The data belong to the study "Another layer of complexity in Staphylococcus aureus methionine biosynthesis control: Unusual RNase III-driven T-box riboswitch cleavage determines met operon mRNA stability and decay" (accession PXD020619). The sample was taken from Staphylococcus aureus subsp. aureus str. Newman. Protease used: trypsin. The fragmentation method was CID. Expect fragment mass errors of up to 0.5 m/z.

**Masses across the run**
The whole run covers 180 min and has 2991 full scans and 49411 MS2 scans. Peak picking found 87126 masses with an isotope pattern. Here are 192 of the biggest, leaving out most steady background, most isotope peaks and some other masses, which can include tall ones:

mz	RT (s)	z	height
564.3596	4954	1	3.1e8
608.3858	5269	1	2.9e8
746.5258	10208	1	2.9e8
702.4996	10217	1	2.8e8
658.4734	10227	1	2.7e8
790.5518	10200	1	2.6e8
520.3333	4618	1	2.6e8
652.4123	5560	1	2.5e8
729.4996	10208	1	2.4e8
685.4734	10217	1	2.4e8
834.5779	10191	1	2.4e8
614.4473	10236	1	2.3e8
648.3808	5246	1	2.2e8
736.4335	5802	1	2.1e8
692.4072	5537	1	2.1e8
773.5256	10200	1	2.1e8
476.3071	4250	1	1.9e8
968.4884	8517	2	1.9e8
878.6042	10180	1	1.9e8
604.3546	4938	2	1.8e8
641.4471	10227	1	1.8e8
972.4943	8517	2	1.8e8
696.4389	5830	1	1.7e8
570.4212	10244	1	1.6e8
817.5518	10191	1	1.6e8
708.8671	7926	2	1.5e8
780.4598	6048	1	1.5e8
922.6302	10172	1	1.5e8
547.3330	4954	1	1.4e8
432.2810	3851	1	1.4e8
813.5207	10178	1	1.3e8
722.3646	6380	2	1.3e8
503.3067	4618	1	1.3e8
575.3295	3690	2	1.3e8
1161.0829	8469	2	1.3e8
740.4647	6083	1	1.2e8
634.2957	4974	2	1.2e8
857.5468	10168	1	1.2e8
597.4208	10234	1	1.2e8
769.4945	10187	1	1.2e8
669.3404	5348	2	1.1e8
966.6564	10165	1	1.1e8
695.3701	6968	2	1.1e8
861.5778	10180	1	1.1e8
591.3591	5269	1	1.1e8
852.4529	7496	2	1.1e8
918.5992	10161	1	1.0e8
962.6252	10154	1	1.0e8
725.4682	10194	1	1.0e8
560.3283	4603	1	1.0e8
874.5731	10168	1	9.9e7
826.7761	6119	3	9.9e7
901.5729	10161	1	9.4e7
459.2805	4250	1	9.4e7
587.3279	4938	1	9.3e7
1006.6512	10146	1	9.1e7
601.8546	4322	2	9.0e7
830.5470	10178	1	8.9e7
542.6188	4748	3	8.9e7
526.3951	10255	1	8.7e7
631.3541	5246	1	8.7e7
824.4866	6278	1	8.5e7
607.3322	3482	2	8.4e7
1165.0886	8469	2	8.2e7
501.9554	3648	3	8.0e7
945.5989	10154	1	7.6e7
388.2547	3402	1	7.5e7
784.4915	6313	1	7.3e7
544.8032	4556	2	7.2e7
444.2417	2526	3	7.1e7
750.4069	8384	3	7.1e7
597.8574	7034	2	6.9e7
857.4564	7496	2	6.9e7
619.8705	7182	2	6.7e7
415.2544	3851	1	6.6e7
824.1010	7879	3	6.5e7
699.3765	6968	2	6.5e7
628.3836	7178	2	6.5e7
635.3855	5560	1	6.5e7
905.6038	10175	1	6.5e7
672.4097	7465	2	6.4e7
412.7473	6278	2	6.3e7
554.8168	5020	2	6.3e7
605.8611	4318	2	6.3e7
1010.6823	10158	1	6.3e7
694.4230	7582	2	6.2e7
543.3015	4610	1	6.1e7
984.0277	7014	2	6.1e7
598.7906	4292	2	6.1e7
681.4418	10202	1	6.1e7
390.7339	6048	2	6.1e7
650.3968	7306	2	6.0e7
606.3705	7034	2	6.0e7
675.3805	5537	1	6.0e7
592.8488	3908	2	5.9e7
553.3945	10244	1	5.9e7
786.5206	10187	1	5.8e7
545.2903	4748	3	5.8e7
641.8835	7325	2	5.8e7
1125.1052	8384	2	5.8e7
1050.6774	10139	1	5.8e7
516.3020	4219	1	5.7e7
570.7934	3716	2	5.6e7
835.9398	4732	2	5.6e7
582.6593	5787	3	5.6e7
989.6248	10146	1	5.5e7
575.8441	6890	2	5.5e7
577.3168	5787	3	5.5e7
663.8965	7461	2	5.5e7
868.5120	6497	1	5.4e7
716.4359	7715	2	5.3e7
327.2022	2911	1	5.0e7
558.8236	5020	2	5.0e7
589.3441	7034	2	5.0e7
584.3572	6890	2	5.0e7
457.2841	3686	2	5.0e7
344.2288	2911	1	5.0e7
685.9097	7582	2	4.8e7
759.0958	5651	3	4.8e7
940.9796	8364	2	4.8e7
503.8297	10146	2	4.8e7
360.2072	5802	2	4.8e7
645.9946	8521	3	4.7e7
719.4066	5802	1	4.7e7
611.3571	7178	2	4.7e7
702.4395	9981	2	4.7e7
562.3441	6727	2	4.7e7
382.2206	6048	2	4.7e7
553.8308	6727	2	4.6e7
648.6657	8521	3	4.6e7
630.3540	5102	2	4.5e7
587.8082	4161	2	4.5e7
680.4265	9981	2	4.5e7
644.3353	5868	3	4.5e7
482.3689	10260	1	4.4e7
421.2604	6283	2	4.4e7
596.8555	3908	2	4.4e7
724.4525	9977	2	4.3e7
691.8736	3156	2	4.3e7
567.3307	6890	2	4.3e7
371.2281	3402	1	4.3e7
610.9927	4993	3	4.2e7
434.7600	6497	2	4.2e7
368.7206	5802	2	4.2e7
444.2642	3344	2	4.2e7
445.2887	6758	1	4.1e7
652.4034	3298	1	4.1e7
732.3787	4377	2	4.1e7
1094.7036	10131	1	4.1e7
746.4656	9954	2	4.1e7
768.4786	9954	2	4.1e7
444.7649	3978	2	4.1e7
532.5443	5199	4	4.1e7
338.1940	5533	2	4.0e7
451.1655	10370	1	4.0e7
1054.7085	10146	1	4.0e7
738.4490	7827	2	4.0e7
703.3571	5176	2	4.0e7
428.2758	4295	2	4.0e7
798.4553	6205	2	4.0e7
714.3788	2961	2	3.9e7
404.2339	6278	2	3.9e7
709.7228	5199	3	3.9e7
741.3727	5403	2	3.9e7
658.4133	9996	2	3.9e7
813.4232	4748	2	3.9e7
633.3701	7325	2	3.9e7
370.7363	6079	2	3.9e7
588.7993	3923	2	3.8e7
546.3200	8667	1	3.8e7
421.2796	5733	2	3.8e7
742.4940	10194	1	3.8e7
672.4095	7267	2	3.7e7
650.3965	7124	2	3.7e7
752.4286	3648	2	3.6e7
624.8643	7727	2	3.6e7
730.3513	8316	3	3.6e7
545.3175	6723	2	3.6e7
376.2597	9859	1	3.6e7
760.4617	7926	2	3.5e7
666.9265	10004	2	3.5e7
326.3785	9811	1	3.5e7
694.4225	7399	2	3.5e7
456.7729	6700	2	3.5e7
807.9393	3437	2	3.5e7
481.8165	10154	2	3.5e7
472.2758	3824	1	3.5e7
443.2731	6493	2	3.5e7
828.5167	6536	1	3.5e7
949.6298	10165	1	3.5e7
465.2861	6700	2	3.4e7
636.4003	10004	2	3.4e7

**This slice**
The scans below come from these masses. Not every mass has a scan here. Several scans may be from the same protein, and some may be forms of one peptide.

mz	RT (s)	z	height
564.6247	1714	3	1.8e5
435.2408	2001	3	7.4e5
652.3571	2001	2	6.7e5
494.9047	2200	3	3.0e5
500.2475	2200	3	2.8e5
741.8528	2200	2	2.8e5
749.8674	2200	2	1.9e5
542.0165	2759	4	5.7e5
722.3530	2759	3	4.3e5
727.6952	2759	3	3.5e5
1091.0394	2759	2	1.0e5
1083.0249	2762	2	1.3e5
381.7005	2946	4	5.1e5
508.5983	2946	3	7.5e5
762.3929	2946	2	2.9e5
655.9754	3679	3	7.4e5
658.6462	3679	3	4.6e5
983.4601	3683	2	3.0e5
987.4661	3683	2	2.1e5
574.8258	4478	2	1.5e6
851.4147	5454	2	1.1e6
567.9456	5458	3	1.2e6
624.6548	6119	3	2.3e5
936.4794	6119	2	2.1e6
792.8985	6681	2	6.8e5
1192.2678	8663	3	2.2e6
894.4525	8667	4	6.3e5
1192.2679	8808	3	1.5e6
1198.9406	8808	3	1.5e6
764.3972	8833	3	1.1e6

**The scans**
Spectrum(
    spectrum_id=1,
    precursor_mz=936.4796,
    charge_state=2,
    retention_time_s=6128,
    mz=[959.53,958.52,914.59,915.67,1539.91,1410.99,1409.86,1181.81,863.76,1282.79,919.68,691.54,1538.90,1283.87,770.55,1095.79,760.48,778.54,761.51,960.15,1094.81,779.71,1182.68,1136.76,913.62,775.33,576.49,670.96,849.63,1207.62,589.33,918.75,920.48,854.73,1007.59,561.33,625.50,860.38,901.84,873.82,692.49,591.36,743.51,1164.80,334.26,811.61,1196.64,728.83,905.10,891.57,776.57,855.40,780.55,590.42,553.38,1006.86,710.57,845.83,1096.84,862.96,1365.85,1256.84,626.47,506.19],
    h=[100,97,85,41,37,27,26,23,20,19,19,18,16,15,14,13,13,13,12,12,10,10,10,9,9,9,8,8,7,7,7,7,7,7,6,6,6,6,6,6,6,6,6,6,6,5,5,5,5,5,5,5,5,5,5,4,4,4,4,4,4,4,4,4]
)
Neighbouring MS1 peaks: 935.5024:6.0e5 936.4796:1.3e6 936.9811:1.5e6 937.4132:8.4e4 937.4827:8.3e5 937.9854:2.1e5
Marked peaks: 958.52 y_8, 914.59 b_8, 915.67 b_8 13C, 1410.99 b_13 13C, 1409.86 b_13, 1181.81 y_10, 1282.79 y_11, 691.54 b_6, 1538.90 b_14, 1283.87 y_11 13C, 760.48 b_7-H2O, 778.54 b_7, 1094.81 y_9, 1182.68 y_10 13C, 576.49 y_4, 692.49 b_6 13C, 591.36 y_10++, 590.42 b_5
Assignment: VVYDITSK(+8.01)PPSTIEWE
How sure: 99%

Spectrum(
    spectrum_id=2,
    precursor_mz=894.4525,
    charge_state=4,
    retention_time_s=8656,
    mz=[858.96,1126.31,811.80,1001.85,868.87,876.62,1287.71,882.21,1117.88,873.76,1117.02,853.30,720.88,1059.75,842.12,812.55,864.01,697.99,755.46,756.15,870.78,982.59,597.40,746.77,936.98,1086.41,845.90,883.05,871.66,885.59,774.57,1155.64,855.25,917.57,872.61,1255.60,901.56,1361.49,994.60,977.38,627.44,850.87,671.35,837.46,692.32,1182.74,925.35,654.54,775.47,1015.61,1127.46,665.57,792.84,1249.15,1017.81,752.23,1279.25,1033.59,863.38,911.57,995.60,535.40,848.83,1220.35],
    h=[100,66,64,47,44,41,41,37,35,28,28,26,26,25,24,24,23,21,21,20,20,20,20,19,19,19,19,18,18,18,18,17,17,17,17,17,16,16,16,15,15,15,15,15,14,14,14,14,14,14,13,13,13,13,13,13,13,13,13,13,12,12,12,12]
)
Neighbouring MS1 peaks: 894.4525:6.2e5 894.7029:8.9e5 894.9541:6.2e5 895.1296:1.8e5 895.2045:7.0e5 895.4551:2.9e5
Marked peaks: 858.96 y_23+++, 1126.31 y_20++, 811.80 y_14++, 1001.85 y_27+++, 868.87 y_15++, 1287.71 y_23++, 864.01 b_17++, 697.99 y_12++, 755.46 y_13++, 982.59 y_17++, 1255.60 b_25++, 1182.74 y_21++, 925.35 y_16++
Assignment: ATDATIDSLLPLLDDGDILIDGGNTNYQDTIRR
How sure: 90%

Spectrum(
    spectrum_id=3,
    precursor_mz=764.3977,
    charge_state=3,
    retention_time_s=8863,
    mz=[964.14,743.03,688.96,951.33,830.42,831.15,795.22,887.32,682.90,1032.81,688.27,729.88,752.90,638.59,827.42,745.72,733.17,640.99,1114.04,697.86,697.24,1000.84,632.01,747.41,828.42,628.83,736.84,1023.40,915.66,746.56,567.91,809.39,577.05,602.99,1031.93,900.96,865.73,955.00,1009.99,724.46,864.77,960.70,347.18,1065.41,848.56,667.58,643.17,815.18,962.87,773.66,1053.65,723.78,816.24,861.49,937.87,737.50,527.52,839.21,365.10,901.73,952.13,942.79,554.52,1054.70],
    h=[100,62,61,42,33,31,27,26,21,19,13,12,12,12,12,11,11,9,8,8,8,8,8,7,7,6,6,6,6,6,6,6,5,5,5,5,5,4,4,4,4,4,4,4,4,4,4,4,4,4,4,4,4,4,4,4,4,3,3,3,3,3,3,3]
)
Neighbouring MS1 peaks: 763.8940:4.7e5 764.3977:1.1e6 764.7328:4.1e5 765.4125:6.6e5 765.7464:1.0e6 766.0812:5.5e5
Marked peaks: 964.14 y_16++, 688.96 y_17+++, 682.90 y_17-H2O+++ or y_11++, 1032.81 y_17++, 747.41 y_6, 915.66 y_15++, 960.70 y_8, 347.18 b_3-H2O, 861.49 y_7, 365.10 b_3, 554.52 y_9++
Assignment: NIHPTYSLEEFVNSLEK(+8.01)PR(+10.01)
How sure: 99%

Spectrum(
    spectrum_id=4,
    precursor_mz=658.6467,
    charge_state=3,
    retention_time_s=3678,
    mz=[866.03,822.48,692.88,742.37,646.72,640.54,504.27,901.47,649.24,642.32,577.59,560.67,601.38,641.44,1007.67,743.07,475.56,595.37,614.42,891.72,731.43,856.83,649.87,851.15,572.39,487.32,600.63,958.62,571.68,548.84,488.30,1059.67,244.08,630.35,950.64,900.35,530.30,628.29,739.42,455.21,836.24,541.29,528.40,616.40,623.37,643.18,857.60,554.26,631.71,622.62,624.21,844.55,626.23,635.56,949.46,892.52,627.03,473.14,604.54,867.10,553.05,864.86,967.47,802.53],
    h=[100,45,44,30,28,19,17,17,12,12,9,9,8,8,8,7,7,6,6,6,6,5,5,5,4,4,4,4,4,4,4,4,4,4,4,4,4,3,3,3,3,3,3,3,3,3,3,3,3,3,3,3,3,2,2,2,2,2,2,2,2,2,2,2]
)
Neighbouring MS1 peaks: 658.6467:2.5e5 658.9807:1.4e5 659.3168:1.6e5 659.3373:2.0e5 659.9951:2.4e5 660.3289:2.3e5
Marked peaks: 866.03 y_16++, 822.48 y_15++, 692.88 y_13++, 742.37 y_14++, 646.72 b_13++, 504.27 y_10++, 901.47 y_17++ or b_18-H2O++, 642.32 y_12++, 577.59 y_16+++, 560.67 y_11++, 601.38 y_17+++, 244.08 b_3, 950.64 y_9, 739.42 y_7, 554.26 y_4, 473.14 b_5-H2O, 967.47 b_9
Assignment: DGASC(+57.02)VTYIGPNGAGHYVK(+8.01)
How sure: 99%

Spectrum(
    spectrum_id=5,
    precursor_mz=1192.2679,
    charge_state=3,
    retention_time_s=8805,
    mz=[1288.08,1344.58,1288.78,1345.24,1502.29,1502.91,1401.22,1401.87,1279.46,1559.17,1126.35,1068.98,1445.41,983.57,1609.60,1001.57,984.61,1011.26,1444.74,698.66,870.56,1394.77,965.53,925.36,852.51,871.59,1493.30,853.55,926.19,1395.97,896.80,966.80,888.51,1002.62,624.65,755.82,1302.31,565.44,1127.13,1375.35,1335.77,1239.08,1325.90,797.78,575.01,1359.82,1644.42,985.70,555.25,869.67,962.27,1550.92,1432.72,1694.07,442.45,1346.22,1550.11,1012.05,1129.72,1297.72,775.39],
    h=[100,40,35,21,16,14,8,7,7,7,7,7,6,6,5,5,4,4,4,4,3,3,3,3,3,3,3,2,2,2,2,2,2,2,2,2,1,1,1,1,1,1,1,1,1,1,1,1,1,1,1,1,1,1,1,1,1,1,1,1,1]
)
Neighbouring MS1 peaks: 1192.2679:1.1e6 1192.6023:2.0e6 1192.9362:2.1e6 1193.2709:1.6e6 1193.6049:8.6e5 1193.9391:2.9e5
Same neutral mass as scan 2, at another charge, but 2 min later. Recurring here: scan 2's y_16++, y_20++ and y_23++.
Marked peaks: 1288.08 y_23++, 1344.58 y_24++, 1401.22 y_25++, 1126.35 y_20++, 1068.98 y_19++, 983.57 b_10-H2O, 1001.57 b_10, 984.61 b_10-H2O 13C, 1011.26 y_18++, 1444.74 y_26++, 870.56 b_9-H2O, 1394.77 y_12, 925.36 y_16++, 1002.62 b_10 13C
Assignment: ATDATIDSLLPLLDDGDILIDGGNTNYQDTIRR
How sure: 90%

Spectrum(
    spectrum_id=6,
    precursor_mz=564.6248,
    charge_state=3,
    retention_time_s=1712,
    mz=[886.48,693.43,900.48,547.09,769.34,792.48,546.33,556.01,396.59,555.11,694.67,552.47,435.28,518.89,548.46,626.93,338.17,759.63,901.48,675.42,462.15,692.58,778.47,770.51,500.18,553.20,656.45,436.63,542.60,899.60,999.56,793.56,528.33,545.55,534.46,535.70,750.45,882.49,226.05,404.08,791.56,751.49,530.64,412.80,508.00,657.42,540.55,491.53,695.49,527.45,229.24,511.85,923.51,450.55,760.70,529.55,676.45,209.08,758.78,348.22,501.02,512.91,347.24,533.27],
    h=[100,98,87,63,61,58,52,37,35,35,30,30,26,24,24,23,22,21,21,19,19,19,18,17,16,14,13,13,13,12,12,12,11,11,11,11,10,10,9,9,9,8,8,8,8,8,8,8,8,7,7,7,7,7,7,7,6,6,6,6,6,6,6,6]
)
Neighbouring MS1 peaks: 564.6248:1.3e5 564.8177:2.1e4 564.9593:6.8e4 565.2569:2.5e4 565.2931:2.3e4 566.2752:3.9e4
Marked peaks: 693.43 y_6, 900.48 b_8, 769.34 b_7 or b_14++, 792.48 y_7, 546.33 y_5-H2O, 556.01 b_10-H2O++, 396.59 y_7++, 435.28 y_4, 518.89 y_9++, 626.93 y_11++, 759.63 y_13++, 901.48 b_8 13C, 675.42 y_6-H2O, 462.15 y_8++, 500.18 b_9++, 656.45 b_6, 999.56 b_9, 793.56 y_7 13C, 535.70 y_14+++, 750.45 y_13-H2O++, 882.49 b_8-H2O, 923.51 y_8, 348.22 y_3, 347.24 y_6++
Assignment: SSEK(+8.01)TDLMVEESK(+8.01)GK(+8.01)
How sure: 99%

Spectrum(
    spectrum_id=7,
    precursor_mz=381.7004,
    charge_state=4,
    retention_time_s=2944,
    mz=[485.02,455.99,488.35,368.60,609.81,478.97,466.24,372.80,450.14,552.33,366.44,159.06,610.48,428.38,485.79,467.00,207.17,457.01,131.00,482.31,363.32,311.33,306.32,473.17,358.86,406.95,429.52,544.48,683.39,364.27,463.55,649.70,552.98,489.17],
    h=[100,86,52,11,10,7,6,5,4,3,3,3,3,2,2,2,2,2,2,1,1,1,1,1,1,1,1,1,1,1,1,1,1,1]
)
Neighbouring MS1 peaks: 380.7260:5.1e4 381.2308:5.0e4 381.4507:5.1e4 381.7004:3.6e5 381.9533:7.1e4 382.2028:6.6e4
Marked peaks: 485.02 y_12+++, 455.99 y_11+++, 368.60 y_9+++, 609.81 y_10++, 466.24 y_7++, 552.33 y_9++, 159.06 b_2
Assignment: ASFDGDK(+8.01)K(+8.01)DFLEK(+8.01)
How sure: 99%

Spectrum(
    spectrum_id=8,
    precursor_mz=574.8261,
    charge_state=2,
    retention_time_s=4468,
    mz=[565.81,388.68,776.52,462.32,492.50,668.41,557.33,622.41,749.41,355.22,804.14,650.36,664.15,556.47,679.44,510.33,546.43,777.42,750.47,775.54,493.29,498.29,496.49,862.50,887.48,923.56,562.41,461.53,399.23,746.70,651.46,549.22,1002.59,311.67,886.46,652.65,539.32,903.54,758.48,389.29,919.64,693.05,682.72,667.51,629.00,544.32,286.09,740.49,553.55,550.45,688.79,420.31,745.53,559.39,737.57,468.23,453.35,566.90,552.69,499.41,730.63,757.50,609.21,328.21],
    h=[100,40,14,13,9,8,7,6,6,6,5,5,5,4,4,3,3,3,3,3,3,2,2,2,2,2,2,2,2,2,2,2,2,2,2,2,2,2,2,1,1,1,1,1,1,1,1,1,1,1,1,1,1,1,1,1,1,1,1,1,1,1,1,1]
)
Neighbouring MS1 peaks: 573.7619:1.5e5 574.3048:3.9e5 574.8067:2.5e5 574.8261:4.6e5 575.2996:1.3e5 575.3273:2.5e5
Marked peaks: 565.81 parent-H2O++, 388.68 y_8++, 776.52 y_8, 462.32 y_9++, 622.41 y_6, 679.44 y_7, 510.33 b_5-NH3, 923.56 y_9
Assignment: QPFPGPGLGIR(+10.01)
How sure: 99%

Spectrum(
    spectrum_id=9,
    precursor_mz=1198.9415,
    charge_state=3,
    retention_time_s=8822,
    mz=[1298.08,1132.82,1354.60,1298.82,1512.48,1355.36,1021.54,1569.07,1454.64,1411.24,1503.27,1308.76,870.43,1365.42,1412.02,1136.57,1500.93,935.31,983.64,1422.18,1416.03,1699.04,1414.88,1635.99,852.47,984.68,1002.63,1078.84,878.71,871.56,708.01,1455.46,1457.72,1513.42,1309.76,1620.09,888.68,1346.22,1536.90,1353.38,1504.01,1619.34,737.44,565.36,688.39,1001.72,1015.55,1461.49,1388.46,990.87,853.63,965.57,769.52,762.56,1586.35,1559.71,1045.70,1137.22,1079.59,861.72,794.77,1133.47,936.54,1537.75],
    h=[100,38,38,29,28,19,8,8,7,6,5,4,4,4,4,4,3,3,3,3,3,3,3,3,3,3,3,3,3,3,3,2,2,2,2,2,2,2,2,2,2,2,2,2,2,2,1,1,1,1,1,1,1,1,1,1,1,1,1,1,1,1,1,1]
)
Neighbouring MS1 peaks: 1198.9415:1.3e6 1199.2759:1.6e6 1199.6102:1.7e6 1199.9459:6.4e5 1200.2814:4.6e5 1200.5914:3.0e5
Relative to scan 5, this peptide measures about 20.02 Da heavier. Moved by the same mass, divided by the ion's charge: that scan's y_12 to 1414.88, y_19++ to 1078.84, y_23++ to 1298.08, y_24++ to 1354.60.
Marked peaks: 1298.08 y_23++, 1354.60 y_24++, 870.43 b_9-H2O, 1416.03 y_12 13C, 1414.88 y_12, 1078.84 y_19++, 878.71 y_15++, 871.56 b_9-H2O 13C, 708.01 y_12++, 1536.90 b_15-H2O, 1537.75 b_15-H2O 13C
Assignment: ATDATIDSLLPLLDDGDILIDGGNTNYQDTIR(+10.01)R(+10.01)
How sure: 90%

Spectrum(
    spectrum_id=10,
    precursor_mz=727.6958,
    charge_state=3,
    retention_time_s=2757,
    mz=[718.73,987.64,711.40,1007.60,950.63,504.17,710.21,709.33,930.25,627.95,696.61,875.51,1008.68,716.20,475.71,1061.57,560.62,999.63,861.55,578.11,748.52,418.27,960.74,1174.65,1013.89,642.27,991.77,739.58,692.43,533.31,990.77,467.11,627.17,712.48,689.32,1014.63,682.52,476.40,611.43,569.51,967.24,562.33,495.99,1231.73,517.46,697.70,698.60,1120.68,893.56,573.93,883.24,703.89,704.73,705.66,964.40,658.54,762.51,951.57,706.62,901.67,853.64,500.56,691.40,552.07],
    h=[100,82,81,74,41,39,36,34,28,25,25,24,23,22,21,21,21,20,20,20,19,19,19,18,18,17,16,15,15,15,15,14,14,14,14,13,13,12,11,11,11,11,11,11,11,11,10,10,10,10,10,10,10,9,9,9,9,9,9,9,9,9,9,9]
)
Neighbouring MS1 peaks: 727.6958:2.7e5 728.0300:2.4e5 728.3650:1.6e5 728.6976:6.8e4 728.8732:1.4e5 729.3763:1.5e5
Relative to scan 4, this peptide measures about 207.15 Da heavier. The peaks in common include scan 4's y_7, y_9 and y_10++. Moved by the same mass: scan 4's b_9 to 1174.65 (b_11 here).
Marked peaks: 987.64 y_19++, 1007.60 y_10, 950.63 y_9, 504.17 y_10++, 930.25 y_18++, 1008.68 y_10 13C, 1061.57 b_10, 1174.65 b_11, 739.58 y_7, 682.52 y_6, 611.43 y_5, 1231.73 b_12, 1120.68 y_11, 883.24 b_18++, 951.57 y_9 13C, 901.67 y_17++, 853.64 y_8
Assignment: AK(+8.01)DGASC(+57.02)VTYIGPNGAGHYVK(+8.01)
How sure: 99%

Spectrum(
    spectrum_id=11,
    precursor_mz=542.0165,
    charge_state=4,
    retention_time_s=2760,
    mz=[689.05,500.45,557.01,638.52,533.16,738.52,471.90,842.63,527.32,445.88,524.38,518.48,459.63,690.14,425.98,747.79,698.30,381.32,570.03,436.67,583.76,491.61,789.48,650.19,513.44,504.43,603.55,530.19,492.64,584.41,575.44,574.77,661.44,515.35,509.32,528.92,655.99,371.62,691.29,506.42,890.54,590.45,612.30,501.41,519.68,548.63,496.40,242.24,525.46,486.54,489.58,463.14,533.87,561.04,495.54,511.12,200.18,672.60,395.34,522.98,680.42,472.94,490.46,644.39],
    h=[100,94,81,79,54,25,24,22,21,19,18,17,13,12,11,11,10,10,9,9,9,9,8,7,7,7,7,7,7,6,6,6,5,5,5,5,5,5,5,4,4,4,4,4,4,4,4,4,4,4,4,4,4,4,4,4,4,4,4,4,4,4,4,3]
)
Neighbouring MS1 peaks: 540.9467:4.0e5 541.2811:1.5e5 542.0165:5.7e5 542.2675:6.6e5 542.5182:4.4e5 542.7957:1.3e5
Marked peaks: 689.05 y_13++, 500.45 y_10++, 557.01 y_11++, 638.52 y_12++, 738.52 y_14++, 471.90 y_9++, 527.32 b_10++, 445.88 b_9++, 518.48 b_10-H2O++, 459.63 y_13+++, 583.76 b_11++, 789.48 b_8, 530.19 b_6, 890.54 b_9, 200.18 b_2
Assignment: AKDGASC(+57.02)VTYIGPNGAGHYVK
How sure: 99%

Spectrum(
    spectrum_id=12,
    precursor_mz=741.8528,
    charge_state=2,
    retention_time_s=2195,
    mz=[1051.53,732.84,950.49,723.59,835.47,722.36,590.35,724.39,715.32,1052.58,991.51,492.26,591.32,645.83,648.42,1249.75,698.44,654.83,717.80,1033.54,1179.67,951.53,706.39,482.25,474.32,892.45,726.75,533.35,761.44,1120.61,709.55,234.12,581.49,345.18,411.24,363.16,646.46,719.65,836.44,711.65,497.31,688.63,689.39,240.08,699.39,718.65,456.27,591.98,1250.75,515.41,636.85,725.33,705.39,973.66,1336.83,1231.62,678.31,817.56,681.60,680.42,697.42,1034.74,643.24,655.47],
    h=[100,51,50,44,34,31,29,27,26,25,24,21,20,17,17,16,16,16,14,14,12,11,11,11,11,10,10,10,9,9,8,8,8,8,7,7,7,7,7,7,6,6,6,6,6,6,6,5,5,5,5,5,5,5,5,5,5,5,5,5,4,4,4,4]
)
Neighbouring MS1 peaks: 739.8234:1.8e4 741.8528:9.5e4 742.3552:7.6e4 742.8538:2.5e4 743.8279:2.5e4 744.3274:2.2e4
Marked peaks: 1051.53 y_9, 732.84 parent-H2O++, 950.49 y_8, 835.47 y_7, 722.36 y_6, 590.35 y_10++, 1052.58 y_9 13C, 991.51 b_9, 492.26 y_4, 591.32 y_5, 645.83 y_11-H2O++, 648.42 b_6, 698.44 y_12++, 654.83 y_11++, 1033.54 y_9-H2O, 1179.67 y_10, 951.53 y_8 13C, 474.32 y_4-H2O, 892.45 b_8, 533.35 b_5, 761.44 b_7, 1120.61 b_10, 234.12 y_2, 345.18 y_3-H2O, 363.16 y_3, 836.44 y_7 13C, 515.41 b_5-H2O, 705.39 y_6-NH3, 1231.62 b_11-H2O, 817.56 y_7-H2O, 1034.74 y_9-H2O 13C
Assignment: SSEKTDLMVEESK
How sure: 99%

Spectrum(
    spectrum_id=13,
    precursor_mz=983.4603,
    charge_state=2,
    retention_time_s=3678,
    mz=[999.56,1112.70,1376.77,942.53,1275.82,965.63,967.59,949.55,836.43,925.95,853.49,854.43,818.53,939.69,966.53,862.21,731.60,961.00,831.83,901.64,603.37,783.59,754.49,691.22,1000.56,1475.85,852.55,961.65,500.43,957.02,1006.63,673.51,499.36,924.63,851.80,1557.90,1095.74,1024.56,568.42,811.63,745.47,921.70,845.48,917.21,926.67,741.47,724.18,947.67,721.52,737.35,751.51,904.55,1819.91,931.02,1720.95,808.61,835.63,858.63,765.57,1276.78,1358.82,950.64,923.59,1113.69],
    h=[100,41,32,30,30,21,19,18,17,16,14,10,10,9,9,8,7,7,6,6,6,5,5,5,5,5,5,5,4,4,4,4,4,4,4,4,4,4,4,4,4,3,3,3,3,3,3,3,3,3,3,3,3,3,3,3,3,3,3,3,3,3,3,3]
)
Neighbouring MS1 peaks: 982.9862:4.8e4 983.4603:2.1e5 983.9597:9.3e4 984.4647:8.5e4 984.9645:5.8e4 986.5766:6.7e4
Relative to scan 4, the neutral mass is about 8.01 Da lighter. The peaks in common include that scan's b_9. Shifted by that mass, divided by the ion's charge: that scan's y_7 to 731.60, y_9 to 942.53, y_10++ to 500.43, y_15++ to 818.53.
Marked peaks: 999.56 y_10, 1112.70 y_11, 1376.77 y_13, 942.53 y_9, 1275.82 y_12, 967.59 b_9, 949.55 b_9-H2O, 836.43 b_8-H2O, 925.95 y_18++, 854.43 b_8, 818.53 y_15++, 731.60 y_7, 603.37 y_5, 691.22 b_7, 1000.56 y_10 13C, 1475.85 y_14, 500.43 y_10++, 1006.63 b_10-H2O, 924.63 y_9-H2O, 1557.90 b_16, 1024.56 b_10, 845.48 y_8, 1819.91 b_18, 1720.95 b_17, 1276.78 y_12 13C, 1358.82 y_13-H2O, 950.64 b_9-H2O 13C, 1113.69 y_11 13C
Assignment: DGASC(+57.02)VTYIGPNGAGHYVK
How sure: 99%

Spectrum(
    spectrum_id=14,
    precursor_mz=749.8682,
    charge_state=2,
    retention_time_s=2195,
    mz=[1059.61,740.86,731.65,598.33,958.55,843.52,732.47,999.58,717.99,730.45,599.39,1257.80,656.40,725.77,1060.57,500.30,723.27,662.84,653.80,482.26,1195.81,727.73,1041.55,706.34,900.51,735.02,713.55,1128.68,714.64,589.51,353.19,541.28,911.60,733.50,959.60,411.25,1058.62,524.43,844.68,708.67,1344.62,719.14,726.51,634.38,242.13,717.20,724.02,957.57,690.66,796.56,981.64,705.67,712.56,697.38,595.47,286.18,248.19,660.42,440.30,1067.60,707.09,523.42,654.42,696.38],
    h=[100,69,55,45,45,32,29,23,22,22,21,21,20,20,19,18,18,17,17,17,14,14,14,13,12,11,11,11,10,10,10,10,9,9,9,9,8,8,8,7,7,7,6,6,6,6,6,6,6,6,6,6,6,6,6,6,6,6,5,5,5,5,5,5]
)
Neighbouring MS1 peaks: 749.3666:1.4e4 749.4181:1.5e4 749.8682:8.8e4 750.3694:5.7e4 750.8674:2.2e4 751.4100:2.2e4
Compared with scan 12, the neutral mass is about 16.03 Da heavier. Moved by the same mass, divided by the ion's charge: that scan's y_10 to 1195.81, y_10++ to 598.33, y_11++ to 662.84, y_12++ to 706.34.
Marked peaks: 1059.61 y_9, 740.86 parent-H2O++, 598.33 y_10++, 958.55 y_8, 843.52 y_7, 999.58 b_9, 730.45 y_6, 599.39 y_5, 1257.80 b_11, 656.40 b_6, 1060.57 y_9 13C, 500.30 y_4, 662.84 y_11++, 482.26 y_4-H2O, 1195.81 y_10, 1041.55 y_9-H2O, 706.34 y_12++, 900.51 b_8, 1128.68 b_10, 589.51 y_10-H2O++, 353.19 y_3-H2O, 541.28 b_5, 959.60 y_8 13C, 524.43 b_5-NH3, 844.68 y_7 13C, 1344.62 b_12, 242.13 y_2, 981.64 b_9-H2O, 712.56 y_6-H2O, 286.18 b_3-H2O, 440.30 b_4, 523.42 b_5-H2O
Assignment: SSEK(+8.01)TDLMVEESK(+8.01)
How sure: 99%

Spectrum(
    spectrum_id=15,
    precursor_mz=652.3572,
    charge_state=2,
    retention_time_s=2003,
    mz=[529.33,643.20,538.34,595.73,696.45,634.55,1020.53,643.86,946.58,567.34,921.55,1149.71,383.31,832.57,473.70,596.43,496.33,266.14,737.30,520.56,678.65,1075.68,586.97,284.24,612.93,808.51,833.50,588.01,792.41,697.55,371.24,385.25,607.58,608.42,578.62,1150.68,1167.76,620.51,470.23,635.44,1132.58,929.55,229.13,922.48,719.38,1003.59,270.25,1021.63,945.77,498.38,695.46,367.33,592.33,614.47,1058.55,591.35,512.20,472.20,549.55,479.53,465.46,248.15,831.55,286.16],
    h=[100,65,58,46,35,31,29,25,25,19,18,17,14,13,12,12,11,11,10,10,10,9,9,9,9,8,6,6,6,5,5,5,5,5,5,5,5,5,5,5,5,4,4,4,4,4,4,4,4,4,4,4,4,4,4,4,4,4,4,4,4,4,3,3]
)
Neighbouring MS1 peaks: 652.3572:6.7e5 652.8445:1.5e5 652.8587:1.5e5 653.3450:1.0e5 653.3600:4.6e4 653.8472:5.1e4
Marked peaks: 529.33 y_9-H2O++, 643.20 parent-H2O++, 538.34 y_9++, 595.73 y_10++, 696.45 y_6, 1020.53 b_9, 946.58 y_8, 567.34 y_5, 921.55 b_8, 1149.71 b_10, 383.31 y_3, 832.57 y_7, 473.70 y_8++, 496.33 y_4, 266.14 y_2-H2O, 737.30 b_6, 1075.68 y_9, 586.97 y_10-H2O++, 284.24 y_2, 808.51 b_7, 833.50 y_7 13C, 697.55 y_6 13C, 1150.68 b_10 13C, 1132.58 b_10-NH3, 929.55 y_8-NH3, 229.13 b_2, 922.48 b_8 13C, 719.38 b_6-H2O, 1003.59 b_9-NH3, 1021.63 b_9 13C, 1058.55 y_9-NH3, 591.35 b_5-NH3, 472.20 b_4
Assignment: LDENK(+8.01)EALVEK(+8.01)
How sure: 99%

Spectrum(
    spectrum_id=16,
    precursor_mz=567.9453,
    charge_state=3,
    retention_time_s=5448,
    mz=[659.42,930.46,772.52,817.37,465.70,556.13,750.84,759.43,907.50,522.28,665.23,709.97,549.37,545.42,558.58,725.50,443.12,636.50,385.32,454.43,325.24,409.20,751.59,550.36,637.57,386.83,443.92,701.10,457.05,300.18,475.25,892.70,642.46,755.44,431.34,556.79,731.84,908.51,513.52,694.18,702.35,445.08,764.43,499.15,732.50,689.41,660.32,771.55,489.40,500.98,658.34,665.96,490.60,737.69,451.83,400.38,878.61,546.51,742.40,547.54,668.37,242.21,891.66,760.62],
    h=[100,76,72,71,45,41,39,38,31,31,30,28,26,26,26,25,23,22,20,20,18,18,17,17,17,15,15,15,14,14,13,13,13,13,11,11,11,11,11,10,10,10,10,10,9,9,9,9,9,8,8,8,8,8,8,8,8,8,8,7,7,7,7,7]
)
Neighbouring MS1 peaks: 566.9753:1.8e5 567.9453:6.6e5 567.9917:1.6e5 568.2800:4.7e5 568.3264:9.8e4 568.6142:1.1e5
Marked peaks: 659.42 y_5, 930.46 b_8, 772.52 y_6, 817.37 b_7, 465.70 b_8++, 759.43 b_13++, 522.28 b_9++, 709.97 b_12++, 545.42 y_4, 636.50 b_11++, 409.20 b_7++, 755.44 y_6-NH3, 431.34 y_3, 702.35 b_6, 732.50 y_12++, 660.32 y_5 13C, 500.98 y_8++, 400.38 b_7-H2O++, 546.51 y_4 13C
Assignment: HTEYGNDLLNNFVR(+10.01)
How sure: 99%

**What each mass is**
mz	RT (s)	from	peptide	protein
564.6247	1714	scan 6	SSEK(+8.01)TDLMVEESK(+8.01)GK(+8.01)	gnd
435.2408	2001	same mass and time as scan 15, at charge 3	LDENK(+8.01)EALVEK(+8.01)	gnd
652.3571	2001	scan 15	LDENK(+8.01)EALVEK(+8.01)	gnd
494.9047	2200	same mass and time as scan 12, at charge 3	SSEKTDLMVEESK	gnd
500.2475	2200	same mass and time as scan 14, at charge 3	SSEK(+8.01)TDLMVEESK(+8.01)	gnd
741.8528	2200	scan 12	SSEKTDLMVEESK	gnd
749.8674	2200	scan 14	SSEK(+8.01)TDLMVEESK(+8.01)	gnd
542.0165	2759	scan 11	AKDGASC(+57.02)VTYIGPNGAGHYVK	gnd
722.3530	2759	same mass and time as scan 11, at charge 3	AKDGASC(+57.02)VTYIGPNGAGHYVK	gnd
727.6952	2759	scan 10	AK(+8.01)DGASC(+57.02)VTYIGPNGAGHYVK(+8.01)	gnd
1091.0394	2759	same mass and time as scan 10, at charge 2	AK(+8.01)DGASC(+57.02)VTYIGPNGAGHYVK(+8.01)	gnd
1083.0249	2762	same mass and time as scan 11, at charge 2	AKDGASC(+57.02)VTYIGPNGAGHYVK	gnd
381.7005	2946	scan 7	ASFDGDK(+8.01)K(+8.01)DFLEK(+8.01)	gnd
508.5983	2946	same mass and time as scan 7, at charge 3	ASFDGDK(+8.01)K(+8.01)DFLEK(+8.01)	gnd
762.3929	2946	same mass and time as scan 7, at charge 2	ASFDGDK(+8.01)K(+8.01)DFLEK(+8.01)	gnd
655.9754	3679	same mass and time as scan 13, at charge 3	DGASC(+57.02)VTYIGPNGAGHYVK	gnd
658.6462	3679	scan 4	DGASC(+57.02)VTYIGPNGAGHYVK(+8.01)	gnd
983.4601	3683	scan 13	DGASC(+57.02)VTYIGPNGAGHYVK	gnd
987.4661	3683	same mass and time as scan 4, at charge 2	DGASC(+57.02)VTYIGPNGAGHYVK(+8.01)	gnd
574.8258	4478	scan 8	QPFPGPGLGIR(+10.01)	guaA
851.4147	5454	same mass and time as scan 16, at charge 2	HTEYGNDLLNNFVR(+10.01)	guaA
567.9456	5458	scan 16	HTEYGNDLLNNFVR(+10.01)	guaA
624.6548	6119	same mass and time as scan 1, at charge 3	VVYDITSK(+8.01)PPSTIEWE	guaA
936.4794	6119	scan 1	VVYDITSK(+8.01)PPSTIEWE	guaA
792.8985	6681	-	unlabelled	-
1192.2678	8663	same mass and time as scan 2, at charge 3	ATDATIDSLLPLLDDGDILIDGGNTNYQDTIRR	gnd
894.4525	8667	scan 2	ATDATIDSLLPLLDDGDILIDGGNTNYQDTIRR	gnd
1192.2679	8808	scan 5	ATDATIDSLLPLLDDGDILIDGGNTNYQDTIRR	gnd
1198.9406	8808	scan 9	ATDATIDSLLPLLDDGDILIDGGNTNYQDTIR(+10.01)R(+10.01)	gnd
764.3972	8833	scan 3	NIHPTYSLEEFVNSLEK(+8.01)PR(+10.01)	gnd

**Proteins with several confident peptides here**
- Scans 1, 8 and 16: 3 peptides of GMP synthase [glutamine-hydrolyzing] (guaA, A6QE71). These scans cover residues 177-190, 389-399 and 498-513 of its 513 residues.
- Scans 2, 3, 4, 5, 6, 7, 9, 10, 11, 12, 13, 14 and 15: 8 peptides of 6-phosphogluconate dehydrogenase, decarboxylating (gnd, P63334). These scans cover residues 34-67, 78-110, 162-182, 241-251 and 307-319 of its 468 residues.